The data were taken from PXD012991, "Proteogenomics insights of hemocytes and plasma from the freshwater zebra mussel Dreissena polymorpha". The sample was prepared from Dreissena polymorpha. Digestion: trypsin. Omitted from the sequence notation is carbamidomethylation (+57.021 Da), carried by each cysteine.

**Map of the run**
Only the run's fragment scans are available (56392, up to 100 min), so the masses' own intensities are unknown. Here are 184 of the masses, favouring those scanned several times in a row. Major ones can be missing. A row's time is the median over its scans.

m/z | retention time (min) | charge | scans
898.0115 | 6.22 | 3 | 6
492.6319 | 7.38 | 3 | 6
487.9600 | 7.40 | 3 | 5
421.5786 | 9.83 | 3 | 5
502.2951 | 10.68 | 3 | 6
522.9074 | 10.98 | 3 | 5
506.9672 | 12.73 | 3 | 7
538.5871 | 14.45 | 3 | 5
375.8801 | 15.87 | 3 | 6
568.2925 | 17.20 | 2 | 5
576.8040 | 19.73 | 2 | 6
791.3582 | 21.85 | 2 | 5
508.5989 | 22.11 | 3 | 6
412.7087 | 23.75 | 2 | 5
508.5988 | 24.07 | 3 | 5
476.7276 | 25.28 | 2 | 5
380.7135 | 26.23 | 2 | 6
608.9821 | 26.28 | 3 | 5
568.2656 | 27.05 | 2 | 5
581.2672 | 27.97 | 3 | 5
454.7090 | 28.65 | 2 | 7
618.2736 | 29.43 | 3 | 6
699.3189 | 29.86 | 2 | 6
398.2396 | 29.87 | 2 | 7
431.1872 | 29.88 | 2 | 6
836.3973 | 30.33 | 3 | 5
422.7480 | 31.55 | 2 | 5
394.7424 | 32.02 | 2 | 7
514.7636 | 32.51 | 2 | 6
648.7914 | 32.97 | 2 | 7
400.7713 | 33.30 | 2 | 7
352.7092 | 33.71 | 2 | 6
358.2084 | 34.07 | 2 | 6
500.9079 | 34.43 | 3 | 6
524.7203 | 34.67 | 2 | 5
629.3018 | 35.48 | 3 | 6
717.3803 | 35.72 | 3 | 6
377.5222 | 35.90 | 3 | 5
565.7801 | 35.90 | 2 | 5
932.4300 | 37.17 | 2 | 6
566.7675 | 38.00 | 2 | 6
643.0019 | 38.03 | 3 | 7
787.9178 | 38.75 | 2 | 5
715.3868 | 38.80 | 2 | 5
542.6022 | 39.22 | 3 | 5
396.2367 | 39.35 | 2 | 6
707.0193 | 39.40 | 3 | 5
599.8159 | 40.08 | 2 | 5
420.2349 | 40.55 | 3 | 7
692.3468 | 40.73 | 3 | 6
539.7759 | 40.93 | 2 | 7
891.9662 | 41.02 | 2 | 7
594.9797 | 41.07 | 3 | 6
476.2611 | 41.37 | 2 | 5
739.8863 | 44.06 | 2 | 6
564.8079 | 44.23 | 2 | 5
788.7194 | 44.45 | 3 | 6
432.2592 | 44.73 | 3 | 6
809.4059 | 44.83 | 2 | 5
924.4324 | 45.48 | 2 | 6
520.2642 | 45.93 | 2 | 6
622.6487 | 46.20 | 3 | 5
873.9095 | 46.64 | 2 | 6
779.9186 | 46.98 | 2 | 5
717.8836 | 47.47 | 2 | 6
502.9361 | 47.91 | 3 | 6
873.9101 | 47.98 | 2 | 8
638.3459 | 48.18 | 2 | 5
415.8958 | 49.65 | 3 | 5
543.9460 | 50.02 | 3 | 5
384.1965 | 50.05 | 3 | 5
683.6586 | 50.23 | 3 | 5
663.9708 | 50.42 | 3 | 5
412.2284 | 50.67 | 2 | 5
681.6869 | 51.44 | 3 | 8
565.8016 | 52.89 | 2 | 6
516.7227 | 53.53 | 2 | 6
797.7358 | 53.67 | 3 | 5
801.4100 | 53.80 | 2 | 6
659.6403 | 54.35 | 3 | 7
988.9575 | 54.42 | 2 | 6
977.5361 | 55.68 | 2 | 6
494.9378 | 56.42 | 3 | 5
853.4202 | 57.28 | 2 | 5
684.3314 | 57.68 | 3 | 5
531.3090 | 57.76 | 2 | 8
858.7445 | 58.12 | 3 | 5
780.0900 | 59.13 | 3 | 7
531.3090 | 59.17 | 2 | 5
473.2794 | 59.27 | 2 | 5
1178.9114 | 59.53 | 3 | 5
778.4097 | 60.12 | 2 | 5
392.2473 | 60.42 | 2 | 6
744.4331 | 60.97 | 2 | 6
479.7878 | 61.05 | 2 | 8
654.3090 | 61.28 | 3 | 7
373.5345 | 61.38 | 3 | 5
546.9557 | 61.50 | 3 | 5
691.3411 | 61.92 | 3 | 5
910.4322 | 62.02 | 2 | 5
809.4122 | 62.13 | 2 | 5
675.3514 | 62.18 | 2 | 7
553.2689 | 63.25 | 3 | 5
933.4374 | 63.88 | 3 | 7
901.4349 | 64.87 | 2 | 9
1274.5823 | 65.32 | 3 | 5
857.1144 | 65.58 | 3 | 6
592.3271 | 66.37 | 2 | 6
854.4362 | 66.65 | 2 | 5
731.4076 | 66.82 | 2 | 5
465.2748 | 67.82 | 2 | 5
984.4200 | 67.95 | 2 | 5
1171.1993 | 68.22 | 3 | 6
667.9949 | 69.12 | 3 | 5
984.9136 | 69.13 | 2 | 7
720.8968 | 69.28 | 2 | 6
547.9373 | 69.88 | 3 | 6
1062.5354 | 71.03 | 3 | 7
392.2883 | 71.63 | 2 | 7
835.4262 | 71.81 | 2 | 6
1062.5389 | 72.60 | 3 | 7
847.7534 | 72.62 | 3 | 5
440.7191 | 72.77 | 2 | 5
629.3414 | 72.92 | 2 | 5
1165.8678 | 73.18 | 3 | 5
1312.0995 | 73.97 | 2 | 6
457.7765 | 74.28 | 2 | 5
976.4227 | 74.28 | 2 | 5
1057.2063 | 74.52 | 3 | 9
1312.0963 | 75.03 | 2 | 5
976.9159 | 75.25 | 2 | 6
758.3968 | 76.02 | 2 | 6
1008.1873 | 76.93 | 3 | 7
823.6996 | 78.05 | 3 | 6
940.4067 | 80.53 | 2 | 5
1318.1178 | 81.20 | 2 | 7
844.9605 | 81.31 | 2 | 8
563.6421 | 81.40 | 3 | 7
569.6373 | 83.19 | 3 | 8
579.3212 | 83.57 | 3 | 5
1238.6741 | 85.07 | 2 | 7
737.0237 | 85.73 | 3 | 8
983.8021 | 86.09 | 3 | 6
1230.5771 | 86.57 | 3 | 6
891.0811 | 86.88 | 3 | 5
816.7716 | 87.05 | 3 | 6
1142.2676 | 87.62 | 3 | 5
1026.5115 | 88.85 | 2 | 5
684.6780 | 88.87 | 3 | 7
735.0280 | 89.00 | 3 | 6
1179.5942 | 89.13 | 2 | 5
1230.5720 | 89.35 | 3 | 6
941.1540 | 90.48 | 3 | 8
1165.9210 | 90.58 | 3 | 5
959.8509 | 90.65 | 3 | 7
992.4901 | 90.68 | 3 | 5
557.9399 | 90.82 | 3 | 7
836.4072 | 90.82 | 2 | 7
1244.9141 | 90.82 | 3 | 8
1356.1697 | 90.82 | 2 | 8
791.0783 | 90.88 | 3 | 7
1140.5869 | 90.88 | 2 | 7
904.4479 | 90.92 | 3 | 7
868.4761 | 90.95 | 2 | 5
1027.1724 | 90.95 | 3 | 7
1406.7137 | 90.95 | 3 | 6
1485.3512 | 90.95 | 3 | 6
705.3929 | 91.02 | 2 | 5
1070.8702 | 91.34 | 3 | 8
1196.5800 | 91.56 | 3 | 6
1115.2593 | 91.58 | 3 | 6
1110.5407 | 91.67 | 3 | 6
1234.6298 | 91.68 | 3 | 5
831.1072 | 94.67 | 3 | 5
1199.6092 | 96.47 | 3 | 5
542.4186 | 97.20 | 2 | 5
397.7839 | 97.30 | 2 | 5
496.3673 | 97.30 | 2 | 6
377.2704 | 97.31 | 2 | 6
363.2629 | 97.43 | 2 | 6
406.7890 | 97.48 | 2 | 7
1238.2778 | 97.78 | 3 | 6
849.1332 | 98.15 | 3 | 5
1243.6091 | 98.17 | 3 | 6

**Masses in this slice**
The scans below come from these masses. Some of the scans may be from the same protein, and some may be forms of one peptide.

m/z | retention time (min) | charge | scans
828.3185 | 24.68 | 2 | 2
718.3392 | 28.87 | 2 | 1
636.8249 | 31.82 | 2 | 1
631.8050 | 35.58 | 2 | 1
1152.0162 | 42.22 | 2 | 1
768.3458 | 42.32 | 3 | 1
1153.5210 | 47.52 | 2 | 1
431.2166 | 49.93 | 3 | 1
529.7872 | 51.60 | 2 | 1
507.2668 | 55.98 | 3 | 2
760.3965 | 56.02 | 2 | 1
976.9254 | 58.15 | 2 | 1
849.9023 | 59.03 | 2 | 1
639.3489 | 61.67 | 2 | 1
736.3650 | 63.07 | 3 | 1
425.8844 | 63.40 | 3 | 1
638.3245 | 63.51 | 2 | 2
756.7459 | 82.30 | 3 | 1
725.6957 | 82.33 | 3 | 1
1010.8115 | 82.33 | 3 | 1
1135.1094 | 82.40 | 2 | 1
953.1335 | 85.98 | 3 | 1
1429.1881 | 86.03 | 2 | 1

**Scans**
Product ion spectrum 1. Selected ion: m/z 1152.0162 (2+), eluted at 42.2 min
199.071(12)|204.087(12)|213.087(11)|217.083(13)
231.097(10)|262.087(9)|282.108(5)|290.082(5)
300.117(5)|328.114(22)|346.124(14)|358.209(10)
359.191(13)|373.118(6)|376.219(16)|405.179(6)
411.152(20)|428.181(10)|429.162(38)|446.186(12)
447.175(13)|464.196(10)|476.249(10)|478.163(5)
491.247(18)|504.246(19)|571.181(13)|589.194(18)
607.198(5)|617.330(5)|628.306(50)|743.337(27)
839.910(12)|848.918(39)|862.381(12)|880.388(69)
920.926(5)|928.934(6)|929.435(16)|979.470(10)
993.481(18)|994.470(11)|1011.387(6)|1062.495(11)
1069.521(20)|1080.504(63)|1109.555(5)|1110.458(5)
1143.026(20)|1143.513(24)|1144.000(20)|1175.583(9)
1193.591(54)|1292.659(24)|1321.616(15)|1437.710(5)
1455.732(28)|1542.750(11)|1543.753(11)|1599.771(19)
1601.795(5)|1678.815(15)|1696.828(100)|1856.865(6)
Putative peptide: ESETCPGSYVLSIHDHDQTK (firm)
Fragment ions: 199.07 (b2-18); 213.09 (internal ET-18); 217.08 (b2); 231.10 (internal ET); 262.09 (internal TC); 328.11 (b3-18); 346.12 (b3); 358.21 (y3-18); 359.19 (y3-17); 376.22 (y3); 405.18 (internal PGSY); 429.16 (b4-18); 447.18 (b4); 478.16 (internal SETC); 491.25 (y4); 504.25 (internal PGSYV); 589.19 (b5-18); 607.20 (b5); 617.33 (internal PGSYVL); 628.31 (y5); 743.34 (y6); 839.91 (y15-18^2+); 848.92 (y15^2+); 862.38 (y7-18); 880.39 (y7); 928.93 (y16^2+); 979.47 (y17^2+); 993.48 (y8); 1011.39 (b9); 1062.50 (y9-18); 1080.50 (y9); 1110.46 (b10); 1143.03 (parent-18^2+); 1143.51 (parent-17^2+); 1175.58 (y10-18); 1193.59 (y10); 1292.66 (y11); 1437.71 (y12-18); 1455.73 (y12); 1542.75 (y13); 1543.75 (y13 M+1); 1599.77 (y14); 1678.82 (y15-18); 1696.83 (y15); 1856.87 (y16)

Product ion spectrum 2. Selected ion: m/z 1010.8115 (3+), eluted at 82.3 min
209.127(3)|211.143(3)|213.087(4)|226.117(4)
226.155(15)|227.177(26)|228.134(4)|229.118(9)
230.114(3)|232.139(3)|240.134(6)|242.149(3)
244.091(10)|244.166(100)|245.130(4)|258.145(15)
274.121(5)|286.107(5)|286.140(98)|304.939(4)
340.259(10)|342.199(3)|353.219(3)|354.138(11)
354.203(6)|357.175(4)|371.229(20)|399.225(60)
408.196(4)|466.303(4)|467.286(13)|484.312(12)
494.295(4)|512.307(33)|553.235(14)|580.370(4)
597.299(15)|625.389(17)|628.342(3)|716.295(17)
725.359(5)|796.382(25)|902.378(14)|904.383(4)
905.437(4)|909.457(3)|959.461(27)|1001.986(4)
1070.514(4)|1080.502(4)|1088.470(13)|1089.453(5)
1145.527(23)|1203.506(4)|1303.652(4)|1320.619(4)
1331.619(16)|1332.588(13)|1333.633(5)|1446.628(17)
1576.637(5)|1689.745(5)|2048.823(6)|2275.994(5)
Putative peptide: GDILILLDQ(deam)TEENEDWWYAQHTDPK (tentative) / GDILILLDQTEEN(deam)EDWWYAQHTDPK (speculative) / GDILILLDQTEENEDWWYAQHTDPK via the M+1 peak (speculative)
A deamidated peptide is hard to tell from a heavier isotope of the unmodified one.
Fragment ions for the first candidate: 213.09 (internal DP); 226.16 (y2-18); 227.18 (internal IL); 229.12 (internal DI); 244.09 (internal EN); 244.17 (y2); 258.15 (a3); 286.14 (b3); 340.26 (internal ILI); 354.14 (internal HTD); 371.23 (a4); 399.23 (b4); 484.31 (a5); 494.30 (b5-18); 512.31 (b5); 597.30 (y5); 625.39 (b6); 725.36 (y6); 796.38 (y7); 959.46 (y8); 1089.45 (y17^2+); 1145.53 (y9); 1203.51 (y19^2+); 1331.62 (y10); 1446.63 (y11); 1689.75 (y13)

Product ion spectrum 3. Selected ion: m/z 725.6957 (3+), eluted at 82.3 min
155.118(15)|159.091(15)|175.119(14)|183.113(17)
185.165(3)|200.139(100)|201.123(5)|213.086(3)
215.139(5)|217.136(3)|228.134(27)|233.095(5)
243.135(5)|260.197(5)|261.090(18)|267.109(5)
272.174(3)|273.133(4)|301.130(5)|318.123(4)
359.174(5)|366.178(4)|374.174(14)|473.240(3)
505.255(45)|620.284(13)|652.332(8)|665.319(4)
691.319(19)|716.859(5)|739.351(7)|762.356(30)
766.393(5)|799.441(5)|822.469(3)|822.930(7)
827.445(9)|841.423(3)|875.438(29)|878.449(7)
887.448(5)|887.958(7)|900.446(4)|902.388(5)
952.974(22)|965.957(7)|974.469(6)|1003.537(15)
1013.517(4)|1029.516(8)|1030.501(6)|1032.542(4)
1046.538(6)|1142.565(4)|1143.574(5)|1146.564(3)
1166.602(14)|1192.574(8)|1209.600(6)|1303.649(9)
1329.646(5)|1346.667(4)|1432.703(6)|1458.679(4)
Putative peptide: no confident match

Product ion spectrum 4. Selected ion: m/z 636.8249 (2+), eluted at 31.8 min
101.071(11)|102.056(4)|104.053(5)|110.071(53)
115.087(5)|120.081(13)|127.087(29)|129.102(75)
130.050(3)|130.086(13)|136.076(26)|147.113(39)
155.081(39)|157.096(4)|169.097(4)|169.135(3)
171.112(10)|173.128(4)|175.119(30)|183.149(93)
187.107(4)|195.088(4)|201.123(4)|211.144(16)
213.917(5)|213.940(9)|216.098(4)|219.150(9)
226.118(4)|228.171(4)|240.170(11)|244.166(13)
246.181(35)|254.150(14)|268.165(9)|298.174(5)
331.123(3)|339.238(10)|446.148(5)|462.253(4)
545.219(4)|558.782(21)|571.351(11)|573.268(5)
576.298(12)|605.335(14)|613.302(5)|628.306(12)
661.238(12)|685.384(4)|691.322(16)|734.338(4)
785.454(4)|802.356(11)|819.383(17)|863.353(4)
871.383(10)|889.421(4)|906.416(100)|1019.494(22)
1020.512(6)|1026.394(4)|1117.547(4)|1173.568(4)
Putative peptide: VGPISQDNTDVK (firm)
Fragment ions: 101.07 (Imm-Q); 127.09 (internal GP-28); 129.10 (a2); 130.09 (y1-17); 147.11 (y1); 155.08 (internal GP); 157.10 (b2); 173.13 (internal IS-28); 183.15 (internal PI-28); 201.12 (internal IS); 211.14 (internal PI); 216.10 (internal SQ); 228.17 (y2-18); 246.18 (y2); 254.15 (b3); 268.17 (internal GPI); 298.17 (internal PIS); 331.12 (internal SQD); 446.15 (internal DNTD); 462.25 (y4); 558.78 (y10^2+); 576.30 (y5); 628.31 (parent-17^2+); 691.32 (y6); 802.36 (y7-17); 819.38 (y7); 906.42 (y8); 1019.49 (y9); 1173.57 (y11)

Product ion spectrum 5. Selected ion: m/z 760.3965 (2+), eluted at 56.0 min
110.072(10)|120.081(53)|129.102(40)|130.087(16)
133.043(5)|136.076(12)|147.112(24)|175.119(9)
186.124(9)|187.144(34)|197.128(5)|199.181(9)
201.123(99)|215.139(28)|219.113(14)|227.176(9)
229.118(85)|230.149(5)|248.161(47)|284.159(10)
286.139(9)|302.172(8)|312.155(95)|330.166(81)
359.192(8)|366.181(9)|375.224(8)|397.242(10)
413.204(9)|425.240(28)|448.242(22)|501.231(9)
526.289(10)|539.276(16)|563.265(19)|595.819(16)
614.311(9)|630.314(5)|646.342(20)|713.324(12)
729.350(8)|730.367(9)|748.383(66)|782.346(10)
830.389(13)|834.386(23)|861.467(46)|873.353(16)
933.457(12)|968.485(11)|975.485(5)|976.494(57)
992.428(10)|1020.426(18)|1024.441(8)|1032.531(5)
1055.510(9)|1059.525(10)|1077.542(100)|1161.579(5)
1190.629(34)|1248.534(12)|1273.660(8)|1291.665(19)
Putative peptide: DLTLTDIGKDAETK (firm)
Fragment ions: 129.10 (y1-18); 130.09 (y1-17); 147.11 (y1); 186.12 (internal GK); 187.14 (internal LT-28); 197.13 (internal LT-18); 201.12 (a2); 215.14 (internal LT); 229.12 (b2); 230.15 (y2-18); 248.16 (y2); 286.14 (internal DIG); 302.17 (a3); 312.16 (b3-18); 330.17 (b3); 359.19 (y3-18); 366.18 (y7-17^2+); 425.24 (b4-18); 448.24 (y4); 526.29 (b5-18); 539.28 (y10^2+); 563.27 (y5); 595.82 (y11^2+); 646.34 (y12^2+); 730.37 (y7-18); 748.38 (y7); 861.47 (y8); 976.49 (y9); 1059.53 (y10-18); 1077.54 (y10); 1190.63 (y11); 1273.66 (y12-18); 1291.67 (y12)

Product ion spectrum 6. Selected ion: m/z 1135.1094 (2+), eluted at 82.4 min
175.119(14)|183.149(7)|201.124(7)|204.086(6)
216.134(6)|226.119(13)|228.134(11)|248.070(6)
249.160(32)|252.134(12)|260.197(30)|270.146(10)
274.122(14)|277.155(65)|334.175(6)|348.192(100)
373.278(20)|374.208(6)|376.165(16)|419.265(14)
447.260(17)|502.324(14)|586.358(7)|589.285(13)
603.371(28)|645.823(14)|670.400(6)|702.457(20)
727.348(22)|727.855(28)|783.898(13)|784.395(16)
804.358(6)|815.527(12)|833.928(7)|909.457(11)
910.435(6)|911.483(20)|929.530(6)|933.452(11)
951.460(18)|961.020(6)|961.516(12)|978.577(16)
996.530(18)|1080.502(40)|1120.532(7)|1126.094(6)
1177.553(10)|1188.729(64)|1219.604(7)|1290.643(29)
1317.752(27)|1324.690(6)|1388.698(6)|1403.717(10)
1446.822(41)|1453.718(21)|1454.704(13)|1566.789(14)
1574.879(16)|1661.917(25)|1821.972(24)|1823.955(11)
Putative peptide: LYAVCSKEEPIYIVTELLK via the M+1 peak (firm)
Fragment ions: 201.12 (internal VT); 216.13 (internal SK); 248.07 (internal CS); 249.16 (a2); 260.20 (y2); 277.16 (b2); 334.18 (internal YAV); 348.19 (b3); 373.28 (y3); 374.21 (internal PIY); 376.17 (internal CSK); 419.27 (a4); 447.26 (b4); 502.32 (y4); 586.36 (y10-17^2+); 589.29 (b10^2+); 603.37 (y5); 645.82 (b11^2+); 727.35 (b12^2+); 727.86 (b12^2+ M+1); 783.90 (b13^2+); 784.40 (b13^2+ M+1); 815.53 (y7); 911.48 (y15^2+); 933.45 (b8-18); 951.46 (b8); 961.02 (y16^2+); 961.52 (y16^2+ M+1); 978.58 (y8); 996.53 (y17^2+); 1080.50 (b9); 1126.09 (parent-17^2+); 1177.55 (b10); 1188.73 (y10); 1290.64 (b11); 1317.75 (y11); 1446.82 (y12); 1453.72 (b12); 1566.79 (b13); 1574.88 (y13); 1661.92 (y14); 1821.97 (y15)

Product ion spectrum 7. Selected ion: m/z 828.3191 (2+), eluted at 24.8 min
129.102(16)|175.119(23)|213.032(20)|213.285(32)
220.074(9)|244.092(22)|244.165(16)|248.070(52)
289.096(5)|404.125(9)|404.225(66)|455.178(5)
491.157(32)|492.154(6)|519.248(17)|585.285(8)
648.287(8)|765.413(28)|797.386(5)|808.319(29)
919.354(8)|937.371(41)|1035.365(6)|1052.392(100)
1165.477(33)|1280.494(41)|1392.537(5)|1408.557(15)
Putative peptide: SCQDIDECEDGTAR (firm)
Fragment ions: 175.12 (y1); 220.07 (a2); 244.09 (internal QD); 248.07 (b2); 289.10 (internal CQ); 404.13 (internal CQD); 404.23 (y4); 491.16 (b4); 519.25 (y5); 648.29 (y6); 808.32 (y7); 919.35 (y8-18); 937.37 (y8); 1035.37 (y9-17); 1052.39 (y9); 1165.48 (y10); 1280.49 (y11); 1408.56 (y12)

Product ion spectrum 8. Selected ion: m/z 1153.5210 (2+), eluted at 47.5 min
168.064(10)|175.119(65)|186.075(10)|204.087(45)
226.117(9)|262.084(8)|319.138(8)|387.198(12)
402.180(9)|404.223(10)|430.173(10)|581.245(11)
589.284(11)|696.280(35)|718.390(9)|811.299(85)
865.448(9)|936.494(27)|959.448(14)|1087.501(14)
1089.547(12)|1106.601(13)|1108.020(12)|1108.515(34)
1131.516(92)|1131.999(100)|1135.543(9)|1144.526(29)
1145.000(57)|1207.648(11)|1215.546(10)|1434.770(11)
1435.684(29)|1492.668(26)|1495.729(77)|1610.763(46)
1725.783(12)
Putative peptide: TCYRDDCQTGLAFNTVTQR (firm)
Fragment ions: 175.12 (y1); 262.08 (b2); 387.20 (y3-17); 404.22 (y3); 581.25 (b4); 696.28 (b5); 718.39 (y6); 811.30 (b6); 865.45 (y7); 936.49 (y8); 1089.55 (y10-17); 1106.60 (y10); 1144.53 (parent-18^2+); 1145.00 (parent-17^2+); 1207.65 (y11); 1495.73 (y13); 1610.76 (y14); 1725.78 (y15)

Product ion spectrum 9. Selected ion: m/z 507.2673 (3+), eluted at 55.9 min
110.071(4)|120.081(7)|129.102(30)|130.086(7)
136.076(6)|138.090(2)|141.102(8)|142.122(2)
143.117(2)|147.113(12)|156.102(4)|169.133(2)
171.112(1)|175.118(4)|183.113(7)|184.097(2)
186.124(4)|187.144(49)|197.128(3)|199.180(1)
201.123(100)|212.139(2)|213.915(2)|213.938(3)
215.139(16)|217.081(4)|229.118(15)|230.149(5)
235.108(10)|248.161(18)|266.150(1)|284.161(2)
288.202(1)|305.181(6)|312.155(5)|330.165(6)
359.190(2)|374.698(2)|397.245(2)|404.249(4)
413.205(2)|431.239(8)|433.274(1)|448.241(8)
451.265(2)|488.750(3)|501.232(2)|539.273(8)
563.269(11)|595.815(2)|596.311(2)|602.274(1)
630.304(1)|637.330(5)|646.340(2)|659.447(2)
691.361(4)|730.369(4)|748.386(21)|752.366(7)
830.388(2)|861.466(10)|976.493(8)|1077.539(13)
The same neutral mass as scan 5, in a different charge state and at about the same time. Shared peaks include that scan's y5, y7, y8, y9, y10, y10^2+, y11^2+ and y12^2+.
Putative peptide: DLTLTDIGKDAETK (firm)
Fragment ions: 129.10 (y1-18); 130.09 (y1-17); 143.12 (internal IG-28); 147.11 (y1); 171.11 (internal IG); 186.12 (internal GK); 187.14 (internal LT-28); 197.13 (internal LT-18); 201.12 (a2); 215.14 (internal LT); 217.08 (internal TD); 229.12 (b2); 230.15 (y2-18); 248.16 (y2); 312.16 (b3-18); 330.17 (b3); 359.19 (y3-18); 374.70 (y7^2+); 431.24 (y8^2+); 448.24 (y4); 488.75 (y9^2+); 539.27 (y10^2+); 563.27 (y5); 595.82 (y11^2+); 596.31 (y11^2+ M+1); 637.33 (y12-18^2+); 646.34 (y12^2+); 691.36 (y6); 730.37 (y7-18); 748.39 (y7); 861.47 (y8); 976.49 (y9); 1077.54 (y10)

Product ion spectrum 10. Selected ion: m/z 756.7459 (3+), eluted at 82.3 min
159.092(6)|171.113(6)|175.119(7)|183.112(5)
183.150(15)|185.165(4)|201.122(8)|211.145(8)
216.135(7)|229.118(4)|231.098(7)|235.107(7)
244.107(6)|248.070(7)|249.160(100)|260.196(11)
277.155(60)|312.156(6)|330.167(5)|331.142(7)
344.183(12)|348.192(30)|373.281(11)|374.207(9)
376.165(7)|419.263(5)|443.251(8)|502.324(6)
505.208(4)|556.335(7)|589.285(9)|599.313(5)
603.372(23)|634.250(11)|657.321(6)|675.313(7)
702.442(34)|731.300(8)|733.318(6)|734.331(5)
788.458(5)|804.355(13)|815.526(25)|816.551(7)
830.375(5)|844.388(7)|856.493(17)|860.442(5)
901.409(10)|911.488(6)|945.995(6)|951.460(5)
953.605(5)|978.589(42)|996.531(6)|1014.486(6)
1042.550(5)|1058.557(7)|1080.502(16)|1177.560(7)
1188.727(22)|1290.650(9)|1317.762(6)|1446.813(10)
Putative peptide: LYAVCSKEEPIYIVTELLK (firm)
Fragment ions: 171.11 (internal AV); 183.11 (internal VT-18); 183.15 (internal PI-28); 201.12 (internal VT); 211.15 (internal PI); 216.14 (internal SK); 231.10 (internal TE); 235.11 (internal YA); 248.07 (internal CS); 249.16 (a2); 260.20 (y2); 277.16 (b2); 312.16 (internal VTE-18); 330.17 (internal VTE); 331.14 (internal AVC); 344.18 (internal TEL); 348.19 (b3); 373.28 (y3); 374.21 (internal PIY); 376.17 (internal CSK); 443.25 (internal IVTE); 502.32 (y4); 505.21 (internal CSKE); 589.29 (b10^2+); 603.37 (y5); 702.44 (y6); 815.53 (y7); 911.49 (y15^2+); 951.46 (b8); 978.59 (y8); 996.53 (y17^2+); 1080.50 (b9); 1177.56 (b10); 1188.73 (y10); 1290.65 (b11); 1317.76 (y11); 1446.81 (y12)

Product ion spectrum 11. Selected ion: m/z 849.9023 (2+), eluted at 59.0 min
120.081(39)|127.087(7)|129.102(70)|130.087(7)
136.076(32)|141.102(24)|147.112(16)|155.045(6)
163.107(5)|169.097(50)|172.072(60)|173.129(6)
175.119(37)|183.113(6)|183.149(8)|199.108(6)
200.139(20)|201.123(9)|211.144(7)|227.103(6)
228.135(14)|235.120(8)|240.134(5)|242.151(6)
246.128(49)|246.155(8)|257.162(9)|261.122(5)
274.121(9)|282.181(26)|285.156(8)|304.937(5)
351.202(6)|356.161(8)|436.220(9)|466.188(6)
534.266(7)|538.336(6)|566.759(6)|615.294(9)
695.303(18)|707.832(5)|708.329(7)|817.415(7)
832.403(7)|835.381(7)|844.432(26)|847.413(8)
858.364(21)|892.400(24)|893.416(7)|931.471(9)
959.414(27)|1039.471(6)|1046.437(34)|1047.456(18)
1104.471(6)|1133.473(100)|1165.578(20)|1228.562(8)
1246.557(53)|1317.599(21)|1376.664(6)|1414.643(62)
Putative peptide: GNLPALSSTYTQMCR (firm)
Fragment ions: 136.08 (Imm-Y); 141.10 (internal PA-28); 155.05 (b2-17); 169.10 (internal PA); 172.07 (b2); 173.13 (internal LS-28); 175.12 (y1); 183.11 (internal LS-18); 183.15 (internal LP-28); 200.14 (internal NL-28); 201.12 (internal LS); 211.14 (internal LP); 228.14 (internal NL); 257.16 (a3); 282.18 (internal LPA); 285.16 (b3); 436.22 (b5-17); 466.19 (y3); 695.30 (y5); 707.83 (y12^2+); 708.33 (y12^2+ M+1); 858.36 (y6); 959.41 (y7); 1046.44 (y8); 1133.47 (y9); 1228.56 (y10-18); 1246.56 (y10); 1317.60 (y11); 1414.64 (y12)

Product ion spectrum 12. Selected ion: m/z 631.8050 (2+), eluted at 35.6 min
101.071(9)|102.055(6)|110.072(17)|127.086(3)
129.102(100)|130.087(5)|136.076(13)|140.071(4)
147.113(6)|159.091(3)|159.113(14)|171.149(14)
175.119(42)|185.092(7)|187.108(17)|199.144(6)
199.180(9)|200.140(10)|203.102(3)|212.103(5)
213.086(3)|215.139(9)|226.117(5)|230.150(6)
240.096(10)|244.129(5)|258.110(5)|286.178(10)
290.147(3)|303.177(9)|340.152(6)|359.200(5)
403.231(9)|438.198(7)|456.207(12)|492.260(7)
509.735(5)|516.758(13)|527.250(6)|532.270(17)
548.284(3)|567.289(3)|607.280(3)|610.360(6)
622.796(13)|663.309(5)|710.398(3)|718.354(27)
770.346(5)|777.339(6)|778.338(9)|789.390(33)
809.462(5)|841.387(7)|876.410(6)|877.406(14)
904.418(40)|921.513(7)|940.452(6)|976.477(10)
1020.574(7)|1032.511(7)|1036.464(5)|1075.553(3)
Putative peptide: ETKDAWEIDR (firm)
Fragment ions: 102.06 (a1); 159.09 (Imm-W); 175.12 (y1); 203.10 (a2); 213.09 (b2-18); 290.15 (y2); 403.23 (y3); 456.21 (b4-18); 516.76 (y8^2+); 527.25 (b5-18); 532.27 (y4); 567.29 (y9^2+); 622.80 (parent-18^2+); 718.35 (y5); 789.39 (y6); 904.42 (y7); 1032.51 (y8)

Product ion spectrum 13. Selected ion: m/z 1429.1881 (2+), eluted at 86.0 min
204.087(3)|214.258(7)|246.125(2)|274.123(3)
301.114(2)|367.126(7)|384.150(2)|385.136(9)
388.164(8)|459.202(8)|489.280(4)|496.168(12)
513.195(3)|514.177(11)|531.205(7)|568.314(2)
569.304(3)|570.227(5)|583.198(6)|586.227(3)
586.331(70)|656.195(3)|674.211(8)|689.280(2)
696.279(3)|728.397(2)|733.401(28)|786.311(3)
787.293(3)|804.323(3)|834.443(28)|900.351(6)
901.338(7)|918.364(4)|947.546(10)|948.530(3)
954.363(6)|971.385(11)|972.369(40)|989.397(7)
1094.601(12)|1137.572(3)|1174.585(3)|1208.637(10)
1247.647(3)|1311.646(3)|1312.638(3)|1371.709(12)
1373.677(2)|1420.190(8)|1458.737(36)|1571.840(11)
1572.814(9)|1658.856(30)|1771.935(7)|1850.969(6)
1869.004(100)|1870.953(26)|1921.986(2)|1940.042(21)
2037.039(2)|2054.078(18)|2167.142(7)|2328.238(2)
Putative peptide: QGDTECLNAPISLSYNFLTFPTNVR (good)
Fragment ions: 274.12 (internal CL); 301.11 (b3); 384.15 (b4-18); 385.14 (b4-17); 388.16 (internal CLN); 459.20 (internal CLNA); 489.28 (y4); 513.20 (b5-18); 514.18 (b5-17); 531.21 (b5); 568.31 (y5-18); 569.30 (y5-17); 586.33 (y5); 674.21 (b6-17); 733.40 (y6); 786.31 (b7-18); 787.29 (b7-17); 804.32 (b7); 834.44 (y7); 900.35 (b8-18); 901.34 (b8-17); 918.36 (b8); 947.55 (y8); 971.39 (b9-18); 972.37 (b9-17); 989.40 (b9); 1094.60 (y9); 1208.64 (y10); 1371.71 (y11); 1420.19 (parent-18^2+); 1458.74 (y12); 1571.84 (y13); 1658.86 (y14); 1771.94 (y15); 1850.97 (y16-18); 1869.00 (y16); 1940.04 (y17); 2037.04 (y18-17); 2054.08 (y18); 2167.14 (y19)

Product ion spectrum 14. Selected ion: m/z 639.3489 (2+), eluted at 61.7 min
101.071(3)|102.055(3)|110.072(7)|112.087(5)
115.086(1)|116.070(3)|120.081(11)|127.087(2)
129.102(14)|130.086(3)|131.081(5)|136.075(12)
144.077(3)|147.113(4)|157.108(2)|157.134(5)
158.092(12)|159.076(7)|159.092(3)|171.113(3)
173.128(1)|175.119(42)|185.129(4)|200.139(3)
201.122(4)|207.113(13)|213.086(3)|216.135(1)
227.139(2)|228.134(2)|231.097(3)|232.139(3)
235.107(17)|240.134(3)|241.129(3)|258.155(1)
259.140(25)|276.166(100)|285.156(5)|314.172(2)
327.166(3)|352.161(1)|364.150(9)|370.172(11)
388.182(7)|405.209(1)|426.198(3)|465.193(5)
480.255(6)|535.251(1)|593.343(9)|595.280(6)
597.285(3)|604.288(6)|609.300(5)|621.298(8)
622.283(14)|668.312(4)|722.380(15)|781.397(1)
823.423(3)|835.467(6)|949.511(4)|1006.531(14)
Putative peptide: SALGNIEIAYAR (firm)
Fragment ions: 102.06 (Imm-E); 112.09 (Imm-R-17); 131.08 (a2); 136.08 (Imm-Y); 157.11 (y1-18); 158.09 (y1-17); 159.08 (b2); 175.12 (y1); 285.16 (internal LGN); 314.17 (internal EIA); 426.20 (b5-17); 480.26 (y4); 593.34 (y5); 722.38 (y6); 781.40 (b8-17); 835.47 (y7); 949.51 (y8); 1006.53 (y9)

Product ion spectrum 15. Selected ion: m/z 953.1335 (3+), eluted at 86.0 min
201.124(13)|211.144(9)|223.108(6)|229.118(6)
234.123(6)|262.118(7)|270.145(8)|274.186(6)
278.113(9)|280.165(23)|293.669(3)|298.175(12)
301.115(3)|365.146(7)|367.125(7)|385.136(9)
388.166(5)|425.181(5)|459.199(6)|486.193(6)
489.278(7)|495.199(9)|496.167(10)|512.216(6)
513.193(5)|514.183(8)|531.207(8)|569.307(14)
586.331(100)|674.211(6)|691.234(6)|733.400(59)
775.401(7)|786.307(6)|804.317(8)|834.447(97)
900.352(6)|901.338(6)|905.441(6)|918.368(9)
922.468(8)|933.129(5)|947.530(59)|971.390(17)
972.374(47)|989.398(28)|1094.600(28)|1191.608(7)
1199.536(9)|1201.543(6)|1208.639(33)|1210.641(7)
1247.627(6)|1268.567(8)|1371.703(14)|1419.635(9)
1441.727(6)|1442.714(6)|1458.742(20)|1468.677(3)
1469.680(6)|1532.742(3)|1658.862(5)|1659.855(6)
Same neutral mass as scan 13, at another charge and at about the same time. Shared peaks include that scan's y6, y7, y8, y9, y10, y11, y12 and y14.
Putative peptide: QGDTECLNAPISLSYNFLTFPTNVR (firm)
Fragment ions: 201.12 (internal IS); 211.14 (internal PI); 234.12 (internal NF-28); 262.12 (internal NF); 274.19 (y2); 278.11 (internal YN); 280.17 (internal PIS-18); 293.67 (y5^2+); 298.18 (internal PIS); 301.12 (b3); 365.15 (internal SYN); 385.14 (b4-17); 388.17 (internal CLN); 425.18 (internal YNF); 459.20 (internal CLNA); 489.28 (y4); 512.22 (internal SYNF); 513.19 (b5-18); 514.18 (b5-17); 531.21 (b5); 569.31 (y5-17); 586.33 (y5); 674.21 (b6-17); 691.23 (b6); 733.40 (y6); 786.31 (b7-18); 804.32 (b7); 834.45 (y7); 900.35 (b8-18); 901.34 (b8-17); 918.37 (b8); 947.53 (y8); 971.39 (b9-18); 972.37 (b9-17); 989.40 (b9); 1094.60 (y9); 1191.61 (y10-17); 1199.54 (b11); 1208.64 (y10); 1268.57 (b12-18); 1371.70 (y11); 1441.73 (y12-17); 1458.74 (y12); 1468.68 (b14-18); 1658.86 (y14); 1659.86 (y14 M+1)

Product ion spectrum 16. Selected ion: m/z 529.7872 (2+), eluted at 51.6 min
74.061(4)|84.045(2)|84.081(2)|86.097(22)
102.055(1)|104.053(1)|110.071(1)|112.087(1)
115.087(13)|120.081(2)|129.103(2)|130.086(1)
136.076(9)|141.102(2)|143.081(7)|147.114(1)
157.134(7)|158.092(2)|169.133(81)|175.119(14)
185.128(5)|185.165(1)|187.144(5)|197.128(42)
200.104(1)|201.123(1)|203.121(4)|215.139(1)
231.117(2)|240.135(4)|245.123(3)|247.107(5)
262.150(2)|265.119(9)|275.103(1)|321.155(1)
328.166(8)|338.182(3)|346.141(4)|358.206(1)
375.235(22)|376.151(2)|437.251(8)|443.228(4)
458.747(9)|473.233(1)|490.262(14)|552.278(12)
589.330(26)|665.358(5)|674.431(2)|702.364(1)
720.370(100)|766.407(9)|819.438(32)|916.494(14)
Putative peptide: AAPVMVDLSR (firm)
Fragment ions: 86.10 (Imm-L/I); 104.05 (Imm-M); 112.09 (Imm-R-17); 115.09 (a2); 143.08 (b2); 158.09 (y1-17); 169.13 (internal PV-28); 175.12 (y1); 197.13 (internal PV); 201.12 (internal LS); 203.12 (internal VM-28); 231.12 (internal VM); 240.14 (b3); 245.12 (y2-17); 262.15 (y2); 328.17 (internal PVM); 346.14 (internal MVD); 358.21 (y3-17); 375.24 (y3); 458.75 (y8^2+); 473.23 (y4-17); 490.26 (y4); 589.33 (y5); 702.36 (y6-18); 720.37 (y6); 819.44 (y7); 916.49 (y8)

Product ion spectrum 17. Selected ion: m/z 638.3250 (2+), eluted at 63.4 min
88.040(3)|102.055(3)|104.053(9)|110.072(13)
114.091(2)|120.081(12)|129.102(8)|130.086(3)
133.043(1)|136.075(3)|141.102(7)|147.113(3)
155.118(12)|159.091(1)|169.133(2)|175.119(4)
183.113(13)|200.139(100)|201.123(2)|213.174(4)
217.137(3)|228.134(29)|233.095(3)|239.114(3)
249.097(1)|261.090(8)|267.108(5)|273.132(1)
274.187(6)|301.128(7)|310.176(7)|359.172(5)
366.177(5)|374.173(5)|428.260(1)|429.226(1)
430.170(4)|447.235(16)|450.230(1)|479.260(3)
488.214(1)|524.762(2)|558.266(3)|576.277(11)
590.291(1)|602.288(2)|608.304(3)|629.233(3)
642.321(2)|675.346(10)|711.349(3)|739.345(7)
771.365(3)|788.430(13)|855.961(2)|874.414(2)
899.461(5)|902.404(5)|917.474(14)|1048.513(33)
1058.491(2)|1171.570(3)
Putative peptide: NIMELVEHYK (firm)
Fragment ions: 102.06 (Imm-E); 104.05 (Imm-M); 110.07 (Imm-H); 129.10 (y1-18); 130.09 (y1-17); 136.08 (Imm-Y); 147.11 (y1); 200.14 (a2); 228.13 (b2); 233.10 (internal ME-28); 239.11 (internal EH-28); 249.10 (internal EH-18); 261.09 (internal ME); 267.11 (internal EH); 273.13 (internal HY-28); 301.13 (internal HY); 310.18 (y2); 359.17 (b3); 366.18 (internal VEH); 374.17 (internal IME); 429.23 (y3-18); 430.17 (internal EHY); 447.24 (y3); 450.23 (y7-18^2+); 479.26 (internal LVEH); 488.21 (b4); 524.76 (y8^2+); 558.27 (y4-18); 576.28 (y4); 675.35 (y5); 788.43 (y6); 899.46 (y7-18); 917.47 (y7); 1048.51 (y8)

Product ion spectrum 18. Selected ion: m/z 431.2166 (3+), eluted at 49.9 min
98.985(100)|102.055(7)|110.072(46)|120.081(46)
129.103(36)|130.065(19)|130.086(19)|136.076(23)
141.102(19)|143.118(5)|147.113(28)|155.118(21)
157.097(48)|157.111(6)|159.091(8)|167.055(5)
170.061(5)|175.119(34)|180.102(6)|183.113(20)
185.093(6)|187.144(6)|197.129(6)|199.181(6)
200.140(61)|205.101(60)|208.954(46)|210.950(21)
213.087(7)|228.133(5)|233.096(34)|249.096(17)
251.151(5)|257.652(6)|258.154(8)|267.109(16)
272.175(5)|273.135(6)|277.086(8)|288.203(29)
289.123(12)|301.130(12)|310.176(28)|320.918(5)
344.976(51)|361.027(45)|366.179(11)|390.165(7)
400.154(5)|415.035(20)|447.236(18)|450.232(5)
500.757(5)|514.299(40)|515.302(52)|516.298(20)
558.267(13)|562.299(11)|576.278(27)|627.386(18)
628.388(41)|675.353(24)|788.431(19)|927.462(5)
Relative to scan 17, this peptide measures about 15.99 Da heavier. Recurring here: scan 17's b2, y1, y2, y3, y4, y5 and y6.
Putative peptide: NIM(ox)ELVEHYK (firm)
Fragment ions: 102.06 (Imm-E); 110.07 (Imm-H); 129.10 (y1-18); 130.09 (y1-17); 136.08 (Imm-Y); 147.11 (y1); 200.14 (a2); 228.13 (b2); 310.18 (y2); 366.18 (internal VEH); 447.24 (y3); 450.23 (y7-18^2+); 558.27 (y4-18); 576.28 (y4); 675.35 (y5); 788.43 (y6)

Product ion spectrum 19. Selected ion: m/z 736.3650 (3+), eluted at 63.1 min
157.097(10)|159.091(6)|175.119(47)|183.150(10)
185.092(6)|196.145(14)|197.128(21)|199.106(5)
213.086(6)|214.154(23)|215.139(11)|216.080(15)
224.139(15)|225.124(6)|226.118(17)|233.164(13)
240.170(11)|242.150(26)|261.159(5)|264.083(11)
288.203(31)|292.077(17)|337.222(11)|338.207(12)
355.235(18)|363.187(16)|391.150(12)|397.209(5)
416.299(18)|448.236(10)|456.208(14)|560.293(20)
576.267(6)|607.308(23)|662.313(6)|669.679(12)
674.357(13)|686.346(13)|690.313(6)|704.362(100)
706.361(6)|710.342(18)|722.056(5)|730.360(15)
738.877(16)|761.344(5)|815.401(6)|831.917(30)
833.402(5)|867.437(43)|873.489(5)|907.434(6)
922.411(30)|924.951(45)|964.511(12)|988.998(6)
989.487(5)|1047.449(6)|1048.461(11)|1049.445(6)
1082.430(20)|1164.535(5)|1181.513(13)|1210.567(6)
Putative peptide: ETKDAWEIDRSTLQLMDR (good)
Fragment ions: 159.09 (Imm-W); 175.12 (y1); 213.09 (b2-18); 355.24 (internal LQL); 456.21 (b4-18); 674.36 (y11^2+); 730.36 (parent-18^3+); 738.88 (y12^2+); 831.92 (y13^2+); 867.44 (y14^2+); 924.95 (y15^2+); 989.00 (y16^2+)

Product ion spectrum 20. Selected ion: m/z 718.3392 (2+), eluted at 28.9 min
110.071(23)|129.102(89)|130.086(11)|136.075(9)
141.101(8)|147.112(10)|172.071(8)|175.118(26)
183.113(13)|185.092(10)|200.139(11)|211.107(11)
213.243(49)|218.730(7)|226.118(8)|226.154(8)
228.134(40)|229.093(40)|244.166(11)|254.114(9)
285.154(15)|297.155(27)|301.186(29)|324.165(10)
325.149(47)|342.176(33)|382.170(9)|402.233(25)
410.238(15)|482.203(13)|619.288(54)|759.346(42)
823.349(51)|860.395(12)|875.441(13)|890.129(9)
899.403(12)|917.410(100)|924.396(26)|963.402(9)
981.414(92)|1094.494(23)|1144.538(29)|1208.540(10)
Putative peptide: LNGGLGTGM(ox)GCTGPK (firm)
Fragment ions: 129.10 (y1-18); 130.09 (y1-17); 147.11 (y1); 172.07 (internal NG); 200.14 (a2); 211.11 (b2-17); 226.15 (y2-18); 228.13 (b2); 229.09 (internal NGG); 244.17 (y2); 285.15 (b3); 301.19 (y3); 324.17 (b4-18); 325.15 (b4-17); 342.18 (b4); 402.23 (y4); 482.20 (y10-18^2+); 619.29 (y6); 759.35 (y8-64); 823.35 (y8); 860.40 (y9-64); 917.41 (y10-64); 924.40 (y9); 963.40 (y10-18); 981.41 (y10); 1094.49 (y11); 1144.54 (y13-64); 1208.54 (y13)

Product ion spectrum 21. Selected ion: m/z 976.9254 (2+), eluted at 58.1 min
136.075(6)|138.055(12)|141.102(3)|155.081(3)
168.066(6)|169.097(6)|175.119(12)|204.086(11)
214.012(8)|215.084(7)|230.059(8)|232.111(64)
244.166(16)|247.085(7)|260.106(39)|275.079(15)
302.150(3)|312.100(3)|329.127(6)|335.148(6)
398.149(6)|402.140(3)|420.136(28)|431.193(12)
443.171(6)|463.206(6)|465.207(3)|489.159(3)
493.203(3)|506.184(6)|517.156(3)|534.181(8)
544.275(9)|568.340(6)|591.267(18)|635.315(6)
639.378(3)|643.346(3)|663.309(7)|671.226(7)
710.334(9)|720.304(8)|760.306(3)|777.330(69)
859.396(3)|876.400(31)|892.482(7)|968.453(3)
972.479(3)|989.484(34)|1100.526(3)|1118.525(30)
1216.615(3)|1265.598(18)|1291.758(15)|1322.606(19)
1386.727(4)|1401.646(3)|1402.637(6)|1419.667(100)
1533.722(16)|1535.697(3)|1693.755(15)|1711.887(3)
Putative peptide: CVCNPGFELVGEQQCR (firm)
Fragment ions: 155.08 (internal PG); 175.12 (y1); 232.11 (a2); 247.09 (internal CN-28); 260.11 (b2); 275.08 (internal CN); 302.15 (internal PGF); 335.15 (y2); 420.14 (b3); 431.19 (internal PGFE); 463.21 (y3); 506.18 (a4); 517.16 (b4-17); 534.18 (b4); 544.28 (internal PGFEL); 591.27 (y4); 643.35 (internal PGFELV); 671.23 (b6-17); 710.33 (y12^2+); 720.30 (y5); 760.31 (y6-17); 777.33 (y6); 876.40 (y7); 989.48 (y8); 1100.53 (y9-18); 1118.53 (y9); 1265.60 (y10); 1322.61 (y11); 1401.65 (y12-18); 1402.64 (y12-17); 1419.67 (y12); 1533.72 (y13); 1693.76 (y14)

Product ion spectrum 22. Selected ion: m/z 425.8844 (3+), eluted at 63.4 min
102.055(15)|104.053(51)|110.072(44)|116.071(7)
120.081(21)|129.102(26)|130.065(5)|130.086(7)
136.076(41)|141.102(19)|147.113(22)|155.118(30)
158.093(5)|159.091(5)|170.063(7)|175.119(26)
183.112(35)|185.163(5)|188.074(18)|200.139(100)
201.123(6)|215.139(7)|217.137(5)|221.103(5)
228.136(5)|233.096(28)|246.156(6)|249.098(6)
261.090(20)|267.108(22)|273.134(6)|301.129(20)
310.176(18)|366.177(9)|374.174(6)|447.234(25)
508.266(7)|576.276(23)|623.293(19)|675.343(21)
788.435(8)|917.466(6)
The same neutral mass as scan 17, at another charge and at about the same time. Shared peaks include that scan's b2, y1, y2, y3, y4, y5, y6 and y7.
Putative peptide: NIMELVEHYK (firm)
Fragment ions: 102.06 (Imm-E); 104.05 (Imm-M); 110.07 (Imm-H); 129.10 (y1-18); 130.09 (y1-17); 136.08 (Imm-Y); 147.11 (y1); 200.14 (a2); 228.14 (b2); 233.10 (internal ME-28); 249.10 (internal EH-18); 261.09 (internal ME); 267.11 (internal EH); 273.13 (internal HY-28); 301.13 (internal HY); 310.18 (y2); 366.18 (internal VEH); 374.17 (internal IME); 447.23 (y3); 576.28 (y4); 675.34 (y5); 788.44 (y6); 917.47 (y7)

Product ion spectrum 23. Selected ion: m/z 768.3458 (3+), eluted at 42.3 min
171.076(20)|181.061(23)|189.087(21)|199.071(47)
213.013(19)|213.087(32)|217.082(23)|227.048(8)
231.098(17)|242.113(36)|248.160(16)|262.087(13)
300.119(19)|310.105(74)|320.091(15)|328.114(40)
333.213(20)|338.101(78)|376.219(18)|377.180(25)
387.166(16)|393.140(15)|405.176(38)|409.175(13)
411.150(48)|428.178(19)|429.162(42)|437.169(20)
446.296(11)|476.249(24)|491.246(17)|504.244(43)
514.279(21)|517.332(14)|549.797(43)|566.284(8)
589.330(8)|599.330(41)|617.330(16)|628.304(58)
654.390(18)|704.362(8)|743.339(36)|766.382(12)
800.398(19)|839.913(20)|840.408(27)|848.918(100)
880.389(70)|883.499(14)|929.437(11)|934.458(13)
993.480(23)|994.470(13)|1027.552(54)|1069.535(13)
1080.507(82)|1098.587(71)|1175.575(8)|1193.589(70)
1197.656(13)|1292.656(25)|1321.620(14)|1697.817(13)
The same neutral mass as scan 1, at another charge and at about the same time. Recurring here: that scan's y5, y6, y7, y8, y9, y10, y11 and y15^2+.
Putative peptide: ESETCPGSYVLSIHDHDQTK (firm)
Fragment ions: 189.09 (a2); 199.07 (b2-18); 213.09 (internal ET-18); 217.08 (b2); 231.10 (internal ET); 242.11 (internal PGS); 248.16 (y2); 262.09 (internal TC); 328.11 (b3-18); 376.22 (y3); 405.18 (internal PGSY); 429.16 (b4-18); 491.25 (y4); 504.24 (internal PGSYV); 617.33 (internal PGSYVL); 628.30 (y5); 743.34 (y6); 800.40 (y14^2+); 839.91 (y15-18^2+); 840.41 (y15-17^2+); 848.92 (y15^2+); 880.39 (y7); 993.48 (y8); 1080.51 (y9); 1175.58 (y10-18); 1193.59 (y10); 1292.66 (y11)

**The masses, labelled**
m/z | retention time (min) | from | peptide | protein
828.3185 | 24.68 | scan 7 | SCQDIDECEDGTAR | EGF-like domain-containing protein (A0A9D4MSG1)
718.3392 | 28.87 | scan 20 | LNGGLGTGM(ox)GCTGPK | UTP--glucose-1-phosphate uridylyltransferase (A0A9D4QXW2)
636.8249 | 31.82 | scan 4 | VGPISQDNTDVK | Uncharacterized protein (A0A9D4ICK6)
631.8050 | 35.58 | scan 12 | ETKDAWEIDR | Tyrosine-protein kinase (A0A9D3Y9P6)
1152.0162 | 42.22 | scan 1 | ESETCPGSYVLSIHDHDQTK | Tyrosine-protein kinase (A0A9D3Y9P6)
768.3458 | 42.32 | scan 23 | ESETCPGSYVLSIHDHDQTK | Tyrosine-protein kinase (A0A9D3Y9P6)
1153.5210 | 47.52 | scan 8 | TCYRDDCQTGLAFNTVTQR | EGF-like domain-containing protein (A0A9D4MSG1)
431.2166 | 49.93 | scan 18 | NIM(ox)ELVEHYK | Tyrosine-protein kinase (A0A9D3Y9P6)
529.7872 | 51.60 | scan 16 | AAPVMVDLSR | Tyrosine-protein kinase (A0A9D3Y9P6)
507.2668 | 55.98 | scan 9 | DLTLTDIGKDAETK | Tyrosine-protein kinase (A0A9D3Y9P6)
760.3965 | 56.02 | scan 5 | DLTLTDIGKDAETK | Tyrosine-protein kinase (A0A9D3Y9P6)
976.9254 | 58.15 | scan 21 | CVCNPGFELVGEQQCR | EGF-like domain-containing protein (A0A9D4MSG1)
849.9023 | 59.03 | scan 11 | GNLPALSSTYTQMCR | EGF-like domain-containing protein (A0A9D4MSG1)
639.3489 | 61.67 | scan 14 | SALGNIEIAYAR | Uncharacterized protein (A0A9D4ICK6)
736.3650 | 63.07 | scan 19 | ETKDAWEIDRSTLQLMDR | Tyrosine-protein kinase (A0A9D3Y9P6)
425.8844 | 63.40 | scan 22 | NIMELVEHYK | Tyrosine-protein kinase (A0A9D3Y9P6)
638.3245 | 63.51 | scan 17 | NIMELVEHYK | Tyrosine-protein kinase (A0A9D3Y9P6)
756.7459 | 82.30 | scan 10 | LYAVCSKEEPIYIVTELLK | Tyrosine-protein kinase (A0A9D3Y9P6)
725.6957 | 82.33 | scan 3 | unknown | -
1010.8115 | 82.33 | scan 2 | GDILILLDQ(deam)TEENEDWWYAQHTDPK (uncertain) | Tyrosine-protein kinase (A0A9D3Y9P6)
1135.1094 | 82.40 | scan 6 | LYAVCSKEEPIYIVTELLK via the M+1 peak | Tyrosine-protein kinase (A0A9D3Y9P6)
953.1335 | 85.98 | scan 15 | QGDTECLNAPISLSYNFLTFPTNVR | EGF-like domain-containing protein (A0A9D4MSG1)
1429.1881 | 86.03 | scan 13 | QGDTECLNAPISLSYNFLTFPTNVR | EGF-like domain-containing protein (A0A9D4MSG1)

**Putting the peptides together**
- Scans 1, 2, 5, 6, 9, 10, 12, 16, 17, 18, 19, 22 and 23: 8 peptides of Tyrosine-protein kinase (DPMN_083913, A0A9D3Y9P6). These scans cover residues 10-23, 76-100, 154-173, 202-211, 228-255 and 314-332 of its 486 residues.
- Scans 4 and 14: 2 peptides of Uncharacterized protein (DPMN_170076, A0A9D4ICK6). These scans cover residues 48-59 and 176-187 of its 221 residues.
- Scans 7, 8, 11, 13, 15 and 21: 5 peptides of EGF-like domain-containing protein (DPMN_004896, A0A9D4MSG1). These scans cover residues 48-62, 210-228, 496-511, 594-607 and 657-681 of its 903 residues.